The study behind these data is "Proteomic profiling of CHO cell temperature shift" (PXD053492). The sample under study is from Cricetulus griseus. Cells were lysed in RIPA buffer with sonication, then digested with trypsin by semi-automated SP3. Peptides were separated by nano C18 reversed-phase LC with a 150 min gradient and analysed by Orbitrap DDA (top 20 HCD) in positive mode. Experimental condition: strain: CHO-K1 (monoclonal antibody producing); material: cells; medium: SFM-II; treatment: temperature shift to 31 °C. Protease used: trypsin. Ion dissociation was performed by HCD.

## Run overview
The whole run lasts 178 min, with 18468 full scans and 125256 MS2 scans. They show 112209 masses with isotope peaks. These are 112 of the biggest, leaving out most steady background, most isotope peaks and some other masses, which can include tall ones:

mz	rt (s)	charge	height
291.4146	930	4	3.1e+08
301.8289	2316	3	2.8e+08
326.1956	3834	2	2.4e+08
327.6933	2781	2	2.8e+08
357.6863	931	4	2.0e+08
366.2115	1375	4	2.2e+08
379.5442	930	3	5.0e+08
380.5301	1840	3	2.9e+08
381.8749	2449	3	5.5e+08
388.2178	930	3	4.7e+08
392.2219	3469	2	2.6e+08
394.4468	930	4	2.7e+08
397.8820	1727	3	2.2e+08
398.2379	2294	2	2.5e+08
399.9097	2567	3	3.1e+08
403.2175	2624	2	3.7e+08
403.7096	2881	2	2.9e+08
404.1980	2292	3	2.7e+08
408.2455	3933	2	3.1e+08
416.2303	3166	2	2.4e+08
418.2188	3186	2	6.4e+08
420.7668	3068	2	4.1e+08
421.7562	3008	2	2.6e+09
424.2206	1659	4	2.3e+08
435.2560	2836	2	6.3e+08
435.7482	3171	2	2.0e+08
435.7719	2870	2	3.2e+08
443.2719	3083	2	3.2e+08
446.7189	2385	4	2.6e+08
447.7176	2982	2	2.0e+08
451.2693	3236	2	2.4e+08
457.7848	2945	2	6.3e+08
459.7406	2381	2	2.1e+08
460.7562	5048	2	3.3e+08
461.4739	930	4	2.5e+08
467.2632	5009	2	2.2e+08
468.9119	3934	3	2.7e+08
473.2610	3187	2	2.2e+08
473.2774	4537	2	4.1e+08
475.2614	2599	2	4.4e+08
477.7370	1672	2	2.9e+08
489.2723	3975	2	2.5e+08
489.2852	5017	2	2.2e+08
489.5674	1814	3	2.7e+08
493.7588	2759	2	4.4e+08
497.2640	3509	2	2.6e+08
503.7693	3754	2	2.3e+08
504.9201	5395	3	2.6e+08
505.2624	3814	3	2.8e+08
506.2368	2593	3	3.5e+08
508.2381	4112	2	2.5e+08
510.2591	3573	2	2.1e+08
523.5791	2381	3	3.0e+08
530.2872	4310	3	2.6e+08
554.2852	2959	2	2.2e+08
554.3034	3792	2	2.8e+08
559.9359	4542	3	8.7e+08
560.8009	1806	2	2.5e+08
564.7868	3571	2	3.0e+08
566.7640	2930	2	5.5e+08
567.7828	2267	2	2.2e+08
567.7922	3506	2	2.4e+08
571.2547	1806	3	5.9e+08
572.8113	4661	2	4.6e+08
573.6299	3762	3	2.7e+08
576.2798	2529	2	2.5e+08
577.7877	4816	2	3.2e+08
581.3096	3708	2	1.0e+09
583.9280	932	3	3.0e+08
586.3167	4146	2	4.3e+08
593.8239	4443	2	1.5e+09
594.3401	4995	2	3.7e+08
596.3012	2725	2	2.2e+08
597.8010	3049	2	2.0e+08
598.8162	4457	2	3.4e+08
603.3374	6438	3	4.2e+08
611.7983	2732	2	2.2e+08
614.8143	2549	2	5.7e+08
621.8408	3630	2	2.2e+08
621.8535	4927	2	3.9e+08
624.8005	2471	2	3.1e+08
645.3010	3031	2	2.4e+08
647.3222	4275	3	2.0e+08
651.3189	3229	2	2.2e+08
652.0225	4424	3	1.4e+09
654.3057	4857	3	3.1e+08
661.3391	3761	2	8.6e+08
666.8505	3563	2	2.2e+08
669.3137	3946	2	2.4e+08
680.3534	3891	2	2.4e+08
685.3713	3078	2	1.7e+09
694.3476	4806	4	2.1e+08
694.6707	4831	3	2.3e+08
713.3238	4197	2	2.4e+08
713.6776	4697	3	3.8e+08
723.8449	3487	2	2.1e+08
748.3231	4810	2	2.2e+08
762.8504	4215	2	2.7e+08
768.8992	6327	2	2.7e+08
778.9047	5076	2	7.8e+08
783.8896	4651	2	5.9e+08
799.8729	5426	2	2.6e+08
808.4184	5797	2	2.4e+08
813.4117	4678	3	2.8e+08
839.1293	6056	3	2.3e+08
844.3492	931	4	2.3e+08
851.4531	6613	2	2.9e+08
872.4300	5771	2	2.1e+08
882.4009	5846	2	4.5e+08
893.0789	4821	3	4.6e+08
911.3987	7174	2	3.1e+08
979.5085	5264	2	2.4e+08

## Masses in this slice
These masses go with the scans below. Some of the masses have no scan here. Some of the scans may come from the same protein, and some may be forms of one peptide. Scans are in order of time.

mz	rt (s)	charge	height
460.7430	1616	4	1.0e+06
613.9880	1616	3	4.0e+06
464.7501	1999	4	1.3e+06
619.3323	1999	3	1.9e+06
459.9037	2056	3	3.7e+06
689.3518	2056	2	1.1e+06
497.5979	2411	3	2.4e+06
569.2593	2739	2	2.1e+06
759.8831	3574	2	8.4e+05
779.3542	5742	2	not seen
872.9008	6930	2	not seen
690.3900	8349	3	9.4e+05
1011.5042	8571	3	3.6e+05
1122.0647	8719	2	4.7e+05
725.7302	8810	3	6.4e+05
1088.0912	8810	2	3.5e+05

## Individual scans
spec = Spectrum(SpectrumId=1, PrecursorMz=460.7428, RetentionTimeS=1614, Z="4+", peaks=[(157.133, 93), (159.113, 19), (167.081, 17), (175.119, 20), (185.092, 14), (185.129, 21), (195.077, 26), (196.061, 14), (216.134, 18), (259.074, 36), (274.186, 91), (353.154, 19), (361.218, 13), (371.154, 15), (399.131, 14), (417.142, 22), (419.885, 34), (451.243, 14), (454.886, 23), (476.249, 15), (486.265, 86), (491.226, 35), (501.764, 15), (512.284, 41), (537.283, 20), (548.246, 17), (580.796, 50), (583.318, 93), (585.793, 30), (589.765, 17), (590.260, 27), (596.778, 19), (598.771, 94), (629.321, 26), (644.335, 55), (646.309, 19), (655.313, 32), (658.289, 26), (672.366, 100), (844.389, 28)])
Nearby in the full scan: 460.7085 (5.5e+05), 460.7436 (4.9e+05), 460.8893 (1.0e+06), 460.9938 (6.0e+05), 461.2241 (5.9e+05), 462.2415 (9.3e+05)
Putative peptide: KPQSAAPSADSKPVDVSR
Conf.: 0.99
Interpreted peaks:
y(1)	175.119
y(3)	361.218
y(4)	476.249
y(6)	672.366
y(9)²⁺	501.764
y(10)²⁺	537.283
y(11)²⁺	580.796
y(12)²⁺	629.321
y(12)³⁺	419.885
b(5)	512.284
b(6)	583.318
internal PSAD	371.154

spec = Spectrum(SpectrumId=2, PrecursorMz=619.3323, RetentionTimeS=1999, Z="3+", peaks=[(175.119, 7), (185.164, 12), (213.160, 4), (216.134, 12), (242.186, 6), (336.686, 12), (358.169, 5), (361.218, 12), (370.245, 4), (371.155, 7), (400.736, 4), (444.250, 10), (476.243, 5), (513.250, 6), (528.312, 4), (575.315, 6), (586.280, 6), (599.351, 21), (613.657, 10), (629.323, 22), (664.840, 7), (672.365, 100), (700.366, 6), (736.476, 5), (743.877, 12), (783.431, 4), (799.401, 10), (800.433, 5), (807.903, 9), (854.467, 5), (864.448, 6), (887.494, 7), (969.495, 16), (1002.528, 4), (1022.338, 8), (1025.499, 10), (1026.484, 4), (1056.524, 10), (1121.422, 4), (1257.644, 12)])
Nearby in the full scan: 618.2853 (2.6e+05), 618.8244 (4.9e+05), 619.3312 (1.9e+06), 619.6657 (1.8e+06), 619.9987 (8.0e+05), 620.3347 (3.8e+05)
Putative peptide: KLQSAAPSADSKPVDVSR
Conf.: 0.99
Interpreted peaks:
y(1)	175.119
y(3)	361.218
y(4)	476.243
y(5)	575.315
y(6)	672.365
y(6)²⁺	336.686
y(7)²⁺	400.736
y(8)	887.494
y(8)²⁺	444.250
y(9)	1002.528
y(12)	1257.644
y(12)²⁺	629.323
y(13)²⁺	664.840
y(14)²⁺	700.366
y(15)²⁺	743.877
y(16)²⁺	807.903
y(17)²⁺	864.448
b(2)	242.186
b(3)	370.245
b(5)	528.312
b(6)	599.351
b(8)	783.431
b(9)	854.467
b(10)	969.495
b(11)	1056.524
y(16)-NH3²⁺	799.401
p-NH3³⁺	613.657
internal SK	216.134
internal QSAA	358.169
internal PSAD	371.155
internal PSADSK	586.280

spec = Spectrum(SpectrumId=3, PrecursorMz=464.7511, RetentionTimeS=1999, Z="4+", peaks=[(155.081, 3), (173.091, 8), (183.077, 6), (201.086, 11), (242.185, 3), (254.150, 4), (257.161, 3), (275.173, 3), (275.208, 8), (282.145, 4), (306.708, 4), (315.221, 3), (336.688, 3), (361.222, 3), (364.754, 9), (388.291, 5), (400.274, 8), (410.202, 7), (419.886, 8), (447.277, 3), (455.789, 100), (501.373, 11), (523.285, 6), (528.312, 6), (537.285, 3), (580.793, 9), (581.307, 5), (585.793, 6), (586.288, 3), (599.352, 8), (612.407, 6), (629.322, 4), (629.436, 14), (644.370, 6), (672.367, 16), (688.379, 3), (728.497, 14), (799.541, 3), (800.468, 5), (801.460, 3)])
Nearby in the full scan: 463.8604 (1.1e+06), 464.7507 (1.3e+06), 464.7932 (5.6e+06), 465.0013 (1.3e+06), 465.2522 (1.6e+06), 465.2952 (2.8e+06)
The same neutral mass as scan 2, in a different charge state and at about the same time. The peaks in common include scan 2's b(2), b(5), b(6), y(3), y(6), y(6)²⁺ and y(12)²⁺.
Putative peptide: KLQSAAPSADSKPVDVSR
Conf.: 0.90
Interpreted peaks:
y(3)	361.222
y(6)	672.367
y(6)²⁺	336.688
y(7)	800.468
y(10)²⁺	537.285
y(11)²⁺	580.793
y(12)²⁺	629.322
y(12)³⁺	419.886
b(2)	242.185
b(5)	528.312
b(6)	599.352
internal PSADSK	586.288
Looks chimeric with: EAVQLLKK (2+, m/z 464.79): b(2) 201.086, y(2) 275.208, y(3) 388.291, y(4) 501.373, y(5) 629.436, y(7) 799.541

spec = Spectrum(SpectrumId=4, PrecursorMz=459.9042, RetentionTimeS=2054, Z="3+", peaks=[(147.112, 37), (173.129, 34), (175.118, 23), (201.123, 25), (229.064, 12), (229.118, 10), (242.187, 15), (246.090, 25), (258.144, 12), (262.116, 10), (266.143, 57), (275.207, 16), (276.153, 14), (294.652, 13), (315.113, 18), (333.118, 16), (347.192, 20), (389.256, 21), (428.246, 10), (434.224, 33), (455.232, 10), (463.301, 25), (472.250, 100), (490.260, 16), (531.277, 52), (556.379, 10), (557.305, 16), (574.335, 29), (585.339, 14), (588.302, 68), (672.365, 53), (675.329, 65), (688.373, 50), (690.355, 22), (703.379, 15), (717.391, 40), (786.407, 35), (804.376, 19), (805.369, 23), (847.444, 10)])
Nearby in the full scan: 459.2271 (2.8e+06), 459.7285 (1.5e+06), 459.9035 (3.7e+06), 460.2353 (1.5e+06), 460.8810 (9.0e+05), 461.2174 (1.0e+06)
Putative peptide: KLFGQESGPSAEK
Conf.: 0.99
Interpreted peaks:
y(1)	147.112
y(2)	276.153
y(3)	347.192
y(4)	434.224
y(5)	531.277
y(5)²⁺	266.143
y(6)	588.302
y(6)²⁺	294.652
y(7)	675.329
y(8)	804.376
b(2)	242.187
b(3)	389.256
b(5)	574.335
b(6)	703.379
b(8)	847.444
y(2)-H2O	258.144
b(5)-NH3	557.305
Looks chimeric with: MNSLPAER (2+, m/z 459.23): y(1) 175.118, b(2) 246.090, y(4) 472.250, y(5) 585.339, y(6) 672.365, y(7) 786.407

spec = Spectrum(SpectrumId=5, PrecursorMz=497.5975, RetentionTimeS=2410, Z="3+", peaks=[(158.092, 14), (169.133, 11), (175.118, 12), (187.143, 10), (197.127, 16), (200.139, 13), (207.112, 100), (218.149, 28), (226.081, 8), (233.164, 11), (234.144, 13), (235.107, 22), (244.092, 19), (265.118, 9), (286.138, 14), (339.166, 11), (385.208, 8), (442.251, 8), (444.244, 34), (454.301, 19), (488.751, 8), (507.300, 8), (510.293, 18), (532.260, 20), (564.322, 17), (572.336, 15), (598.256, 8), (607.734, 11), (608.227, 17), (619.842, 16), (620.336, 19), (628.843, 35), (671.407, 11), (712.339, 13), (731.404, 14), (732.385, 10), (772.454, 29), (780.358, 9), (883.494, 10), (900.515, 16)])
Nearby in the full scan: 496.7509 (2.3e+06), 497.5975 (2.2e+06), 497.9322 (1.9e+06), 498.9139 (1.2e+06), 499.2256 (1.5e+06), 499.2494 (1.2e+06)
Putative peptide: AYENLQTVKPEAK
Conf.: 0.99
Interpreted peaks:
y(2)	218.149
y(4)	444.244
y(5)	572.336
y(6)	671.407
y(7)	772.454
y(8)	900.515
y(9)²⁺	507.300
y(10)²⁺	564.322
y(11)²⁺	628.843
b(2)	235.107
y(2)-H2O	200.139
y(8)-NH3²⁺	442.251
y(11)-H2O²⁺	619.842
y(11)-NH3²⁺	620.336
a(2)	207.112
internal EN-H2O	226.081
internal EN	244.092

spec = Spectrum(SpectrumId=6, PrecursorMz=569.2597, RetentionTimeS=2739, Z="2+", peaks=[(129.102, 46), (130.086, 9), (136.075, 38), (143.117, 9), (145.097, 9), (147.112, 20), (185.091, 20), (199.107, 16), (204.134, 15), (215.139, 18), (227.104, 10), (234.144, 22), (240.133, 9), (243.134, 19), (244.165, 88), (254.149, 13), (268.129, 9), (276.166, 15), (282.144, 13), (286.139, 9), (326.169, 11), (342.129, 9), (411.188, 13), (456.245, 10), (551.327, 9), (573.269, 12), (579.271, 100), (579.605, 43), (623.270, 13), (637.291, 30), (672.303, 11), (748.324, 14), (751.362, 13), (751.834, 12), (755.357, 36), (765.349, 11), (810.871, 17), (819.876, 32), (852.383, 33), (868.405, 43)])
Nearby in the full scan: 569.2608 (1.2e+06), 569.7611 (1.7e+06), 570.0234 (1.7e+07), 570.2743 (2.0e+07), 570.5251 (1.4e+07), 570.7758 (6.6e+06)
Putative peptide: (ac)-AATSQGNFDGK
Conf.: 0.99
Interpreted peaks:
y(1)	147.112
y(2)	204.134
y(6)	637.291
y(7)	765.349
y(8)	852.383
b(2)	185.091
b(3)	286.139
y(1)-H2O	129.102
y(1)-NH3	130.086
y(7)-NH3	748.324
b(3)-H2O	268.129

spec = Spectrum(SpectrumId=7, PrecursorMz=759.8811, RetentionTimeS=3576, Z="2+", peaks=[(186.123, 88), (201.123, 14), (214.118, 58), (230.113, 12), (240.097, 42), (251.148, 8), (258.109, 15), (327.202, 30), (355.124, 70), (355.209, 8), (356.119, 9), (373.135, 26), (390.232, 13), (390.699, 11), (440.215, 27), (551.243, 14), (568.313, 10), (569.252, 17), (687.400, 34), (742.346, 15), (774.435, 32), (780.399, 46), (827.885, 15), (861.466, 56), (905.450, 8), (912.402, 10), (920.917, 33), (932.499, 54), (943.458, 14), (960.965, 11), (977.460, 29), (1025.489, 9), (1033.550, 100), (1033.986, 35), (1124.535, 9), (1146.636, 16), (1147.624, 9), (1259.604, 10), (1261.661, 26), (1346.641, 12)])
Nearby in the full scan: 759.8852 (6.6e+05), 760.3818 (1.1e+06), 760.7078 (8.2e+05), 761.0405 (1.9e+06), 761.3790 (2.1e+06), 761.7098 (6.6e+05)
Putative peptide: EQDITASSPSLSGVK
Conf.: 0.99
Interpreted peaks:
y(4)	390.232
y(7)	687.400
y(8)	774.435
y(9)	861.466
y(10)	932.499
y(11)	1033.550
y(12)	1146.636
y(13)	1261.661
b(2)	258.109
b(3)	373.135
b(2)-H2O	240.097
b(3)-H2O	355.124
b(5)-H2O	569.252
b(9)-NH3	912.402
a(2)	230.113
internal SL	201.123
Looks chimeric with: NVIIWGNHSSTQYPDVNHAK (3+, m/z 760.71): b(2) 214.118, b(3) 327.202, y(3) 355.209, y(7) 780.399, y(8) 943.458, y(11) 1259.604

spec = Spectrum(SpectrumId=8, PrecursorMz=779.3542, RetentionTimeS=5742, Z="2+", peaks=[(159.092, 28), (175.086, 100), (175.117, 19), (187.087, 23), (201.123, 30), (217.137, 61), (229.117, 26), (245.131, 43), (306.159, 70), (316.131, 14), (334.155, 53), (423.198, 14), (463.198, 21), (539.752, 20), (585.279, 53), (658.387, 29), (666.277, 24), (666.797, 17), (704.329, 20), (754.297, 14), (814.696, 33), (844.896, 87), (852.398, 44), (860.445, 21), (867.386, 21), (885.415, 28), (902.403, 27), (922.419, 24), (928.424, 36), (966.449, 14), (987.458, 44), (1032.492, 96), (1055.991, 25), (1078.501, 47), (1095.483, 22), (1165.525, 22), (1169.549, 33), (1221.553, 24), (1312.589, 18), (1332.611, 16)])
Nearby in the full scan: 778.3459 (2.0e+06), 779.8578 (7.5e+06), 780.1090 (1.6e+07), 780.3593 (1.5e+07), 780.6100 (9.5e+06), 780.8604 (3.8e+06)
Putative peptide: unassigned
A peptide near this m/z would explain some peaks: FWEVISDEHGIDPTGTYHGDSDLQLER (4+, m/z 779.86): y(1) 175.117, b(2) 334.155, b(3) 463.198, y(5) 658.387, y(7) 860.445, y(9) 1032.492, y(10) 1169.549, y(11) 1332.611

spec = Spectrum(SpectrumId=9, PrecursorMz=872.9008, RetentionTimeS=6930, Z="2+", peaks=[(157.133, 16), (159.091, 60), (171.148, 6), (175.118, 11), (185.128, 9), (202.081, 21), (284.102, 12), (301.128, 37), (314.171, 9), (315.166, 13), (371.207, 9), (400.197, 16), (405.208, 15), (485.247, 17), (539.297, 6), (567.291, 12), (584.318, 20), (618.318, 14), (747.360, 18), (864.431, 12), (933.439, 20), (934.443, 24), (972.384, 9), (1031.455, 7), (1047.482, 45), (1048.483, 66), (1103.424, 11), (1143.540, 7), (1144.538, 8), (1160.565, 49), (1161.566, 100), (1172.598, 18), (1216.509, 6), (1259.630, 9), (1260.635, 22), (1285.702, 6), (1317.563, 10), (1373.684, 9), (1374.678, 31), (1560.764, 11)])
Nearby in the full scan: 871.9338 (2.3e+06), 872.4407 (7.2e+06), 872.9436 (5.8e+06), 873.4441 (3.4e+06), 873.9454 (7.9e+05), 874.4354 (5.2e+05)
Putative peptide: SNILTLMYQC(cam)MQDK
Conf.: 0.90
Interpreted peaks:
y(7)	972.384
y(8)	1103.424
y(9)	1216.509
y(10)	1317.563
b(2)	202.081
b(3)	315.166
Looks chimeric with: AIWNVINWENVTER (2+, m/z 872.44): y(1) 175.118, b(2) 185.128, b(3) 371.207, y(3) 405.208, b(4) 485.247, b(5) 584.318, y(5) 618.318, y(6) 747.360, y(7) 933.439, y(8) 1047.482, y(9) 1160.565, y(10) 1259.630

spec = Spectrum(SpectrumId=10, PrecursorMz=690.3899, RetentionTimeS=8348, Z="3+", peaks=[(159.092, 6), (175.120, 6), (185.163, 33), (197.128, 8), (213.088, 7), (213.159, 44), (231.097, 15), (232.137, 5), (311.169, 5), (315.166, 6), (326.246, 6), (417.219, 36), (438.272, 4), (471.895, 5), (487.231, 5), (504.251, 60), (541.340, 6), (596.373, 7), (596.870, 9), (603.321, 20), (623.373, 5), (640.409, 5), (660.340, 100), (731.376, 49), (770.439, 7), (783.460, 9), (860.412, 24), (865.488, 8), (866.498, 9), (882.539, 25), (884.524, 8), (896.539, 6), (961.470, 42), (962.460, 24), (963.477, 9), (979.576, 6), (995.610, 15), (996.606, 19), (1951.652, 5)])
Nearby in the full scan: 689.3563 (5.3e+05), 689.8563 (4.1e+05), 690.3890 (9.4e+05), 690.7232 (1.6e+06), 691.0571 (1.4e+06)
Putative peptide: VLISNLLELLTEAGVSGQGR
Conf.: 0.99
Interpreted peaks:
y(1)	175.120
y(2)	232.137
y(4)	417.219
y(5)	504.251
y(6)	603.321
y(7)	660.340
y(8)	731.376
y(9)	860.412
y(10)	961.470
b(2)	213.159
b(3)	326.246
b(6)	640.409
b(8)	882.539
b(9)	995.610
y(5)-NH3	487.231
b(6)-NH3	623.373
b(8)-NH3	865.488
a(2)	185.163
internal TE-H2O	213.088
internal TE	231.097
internal ISN	315.166

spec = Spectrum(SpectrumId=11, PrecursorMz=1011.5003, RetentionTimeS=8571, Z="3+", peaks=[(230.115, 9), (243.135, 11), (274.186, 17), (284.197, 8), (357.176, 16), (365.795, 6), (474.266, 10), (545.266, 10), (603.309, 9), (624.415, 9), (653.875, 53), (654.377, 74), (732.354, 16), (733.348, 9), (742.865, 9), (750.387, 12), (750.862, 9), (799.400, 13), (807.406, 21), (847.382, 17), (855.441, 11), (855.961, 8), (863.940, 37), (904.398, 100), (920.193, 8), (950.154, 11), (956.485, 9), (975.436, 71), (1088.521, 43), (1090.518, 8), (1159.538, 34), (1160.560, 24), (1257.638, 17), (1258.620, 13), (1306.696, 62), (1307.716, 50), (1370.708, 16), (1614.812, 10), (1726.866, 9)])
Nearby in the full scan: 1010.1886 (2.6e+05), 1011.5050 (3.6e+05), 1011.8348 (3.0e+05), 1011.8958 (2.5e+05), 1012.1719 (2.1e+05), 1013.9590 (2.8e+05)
Putative peptide: TQALMLHIDSFIENLFALAGDEEAEVR
Conf.: 0.99
Interpreted peaks:
y(2)	274.186
y(4)	474.266
y(5)	603.309
y(6)	732.354
y(7)	847.382
y(8)	904.398
y(9)	975.436
y(10)	1088.521
y(11)	1159.538
b(2)	230.115
b(5)	545.266
b(11)	1257.638
b(12)	1370.708
b(13)²⁺	750.387
b(14)²⁺	807.406
b(15)	1726.866
b(15)²⁺	863.940
b(15)-NH3²⁺	855.441
internal IE	243.135
internal IEN	357.176

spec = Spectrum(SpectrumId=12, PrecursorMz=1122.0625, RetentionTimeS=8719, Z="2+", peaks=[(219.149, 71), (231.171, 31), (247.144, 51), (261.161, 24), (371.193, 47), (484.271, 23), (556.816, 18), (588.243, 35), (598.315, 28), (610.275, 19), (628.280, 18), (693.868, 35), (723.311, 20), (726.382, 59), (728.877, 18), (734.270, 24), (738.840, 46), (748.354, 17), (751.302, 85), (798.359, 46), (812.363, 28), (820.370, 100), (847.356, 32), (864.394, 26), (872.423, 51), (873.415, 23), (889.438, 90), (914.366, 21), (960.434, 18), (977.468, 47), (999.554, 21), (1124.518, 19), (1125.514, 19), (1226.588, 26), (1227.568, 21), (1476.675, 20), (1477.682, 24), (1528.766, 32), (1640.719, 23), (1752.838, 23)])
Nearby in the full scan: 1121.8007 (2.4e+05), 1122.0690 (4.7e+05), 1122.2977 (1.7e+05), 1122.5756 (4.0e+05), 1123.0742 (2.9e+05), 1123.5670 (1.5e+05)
Putative peptide: LEQLNQYPDFNNYLIFVL
Conf.: 0.90
Interpreted peaks:
y(2)	231.171
b(3)	371.193
b(4)	484.271
b(5)	598.315
b(6)	726.382
b(7)	889.438
b(12)	1476.675
b(14)	1752.838
b(7)-NH3	872.423
internal PDFNN	588.243
internal PDFNNY	751.302
b(12) M+1	1477.682

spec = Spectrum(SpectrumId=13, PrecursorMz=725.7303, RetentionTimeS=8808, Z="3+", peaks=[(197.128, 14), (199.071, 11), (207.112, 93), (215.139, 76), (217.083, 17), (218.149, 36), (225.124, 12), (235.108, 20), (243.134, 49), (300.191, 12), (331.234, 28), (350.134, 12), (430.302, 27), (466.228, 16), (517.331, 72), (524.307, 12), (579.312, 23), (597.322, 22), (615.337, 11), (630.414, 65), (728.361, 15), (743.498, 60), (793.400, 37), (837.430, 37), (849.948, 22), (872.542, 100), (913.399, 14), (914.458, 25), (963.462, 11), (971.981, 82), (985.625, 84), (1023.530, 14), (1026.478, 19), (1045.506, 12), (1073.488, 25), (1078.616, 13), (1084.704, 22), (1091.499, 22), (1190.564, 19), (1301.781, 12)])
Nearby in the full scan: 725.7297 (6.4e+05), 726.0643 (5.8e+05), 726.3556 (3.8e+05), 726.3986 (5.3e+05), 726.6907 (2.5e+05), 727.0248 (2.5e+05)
Putative peptide: EIASTLMESEVLEILSVLAK
Conf.: 0.99
Interpreted peaks:
y(2)	218.149
y(3)	331.234
y(4)	430.302
y(5)	517.331
y(6)	630.414
y(7)	743.498
y(8)	872.542
y(9)	985.625
y(10)	1084.704
b(2)	243.134
b(6)	615.337
b(10)	1091.499
b(11)	1190.564
b(2)-H2O	225.124
b(6)-H2O	597.322
b(7)-H2O	728.361
b(10)-H2O	1073.488
a(2)	215.139
internal ES-H2O	199.071
internal ES	217.083
internal LSV	300.191

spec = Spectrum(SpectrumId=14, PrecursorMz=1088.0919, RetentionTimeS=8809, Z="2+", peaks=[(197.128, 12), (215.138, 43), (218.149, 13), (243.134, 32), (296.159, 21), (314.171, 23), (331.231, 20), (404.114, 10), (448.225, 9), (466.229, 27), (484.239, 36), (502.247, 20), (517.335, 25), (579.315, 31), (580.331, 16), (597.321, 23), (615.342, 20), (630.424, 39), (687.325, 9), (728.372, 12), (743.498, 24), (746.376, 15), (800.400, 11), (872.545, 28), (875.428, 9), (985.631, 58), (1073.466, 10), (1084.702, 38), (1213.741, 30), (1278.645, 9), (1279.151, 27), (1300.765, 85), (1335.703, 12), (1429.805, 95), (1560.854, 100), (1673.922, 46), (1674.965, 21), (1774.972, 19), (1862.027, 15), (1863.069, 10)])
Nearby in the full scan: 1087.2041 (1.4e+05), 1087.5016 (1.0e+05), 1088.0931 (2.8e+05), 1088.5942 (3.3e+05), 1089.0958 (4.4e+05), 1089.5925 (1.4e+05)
The same neutral mass as scan 13, at another charge and at about the same time. Shared peaks include that scan's y(2), y(3), y(5), y(6), y(7), y(8), y(9) and y(10).
Putative peptide: EIASTLMESEVLEILSVLAK
Conf.: 0.99
Interpreted peaks:
y(2)	218.149
y(3)	331.231
y(5)	517.335
y(6)	630.424
y(7)	743.498
y(8)	872.545
y(9)	985.631
y(10)	1084.702
y(11)	1213.741
y(12)	1300.765
y(13)	1429.805
y(14)	1560.854
y(15)	1673.922
y(16)	1774.972
y(17)	1862.027
b(2)	243.134
b(3)	314.171
b(5)	502.247
b(6)	615.342
b(7)	746.376
b(8)	875.428
b(3)-H2O	296.159
b(5)-H2O	484.239
b(6)-H2O	597.321
b(7)-H2O	728.372
b(10)-H2O	1073.466
a(2)	215.138

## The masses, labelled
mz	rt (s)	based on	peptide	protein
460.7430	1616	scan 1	KPQSAAPSADSKPVDVSR	a variant or close relative of AIMP1
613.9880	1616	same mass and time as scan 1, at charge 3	KPQSAAPSADSKPVDVSR	a variant or close relative of AIMP1
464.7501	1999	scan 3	KLQSAAPSADSKPVDVSR	AIMP1
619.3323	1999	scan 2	KLQSAAPSADSKPVDVSR	AIMP1
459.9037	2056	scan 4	KLFGQESGPSAEK	Fundc2
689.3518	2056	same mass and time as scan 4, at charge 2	KLFGQESGPSAEK	Fundc2
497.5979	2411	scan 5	AYENLQTVKPEAK	Dusp12
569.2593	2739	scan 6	(ac)-AATSQGNFDGK	Fundc2
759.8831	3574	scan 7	EQDITASSPSLSGVK	DNA primase large subunit (G3HZP7)
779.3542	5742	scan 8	no label	-
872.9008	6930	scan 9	SNILTLMYQC(cam)MQDK	Transportin-1 (A0A061IFX0)
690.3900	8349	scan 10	VLISNLLELLTEAGVSGQGR	Unc45a
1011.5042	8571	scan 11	TQALMLHIDSFIENLFALAGDEEAEVR	Transportin-1 (A0A061IFX0)
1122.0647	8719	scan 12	LEQLNQYPDFNNYLIFVL	Transportin-1 (A0A061IFX0)
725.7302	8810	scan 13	EIASTLMESEVLEILSVLAK	Unc45a
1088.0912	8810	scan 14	EIASTLMESEVLEILSVLAK	Unc45a

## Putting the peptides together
- Scans 1, 2 and 3: 2 peptides of Aminoacyl tRNA synthase complex-interacting multifunctional protein 1 (AIMP1, O54873) or of its close relatives.
- Scans 4 and 6: 2 peptides of FUN14 domain-containing protein 2 (Fundc2, G3HV88). These scans cover residues 2-12 and 30-42 of its 151 residues.
- Scans 9, 11 and 12: 3 peptides of Transportin-1 (H671_2g5755, A0A061IFX0). These scans cover residues 47-64, 216-242 and 676-689 of its 900 residues.
- Scans 10, 13 and 14: 2 peptides of Protein unc-45 homolog A (Unc45a, A0A9J7FQL1). These scans cover residues 335-354 and 937-956 of its 986 residues.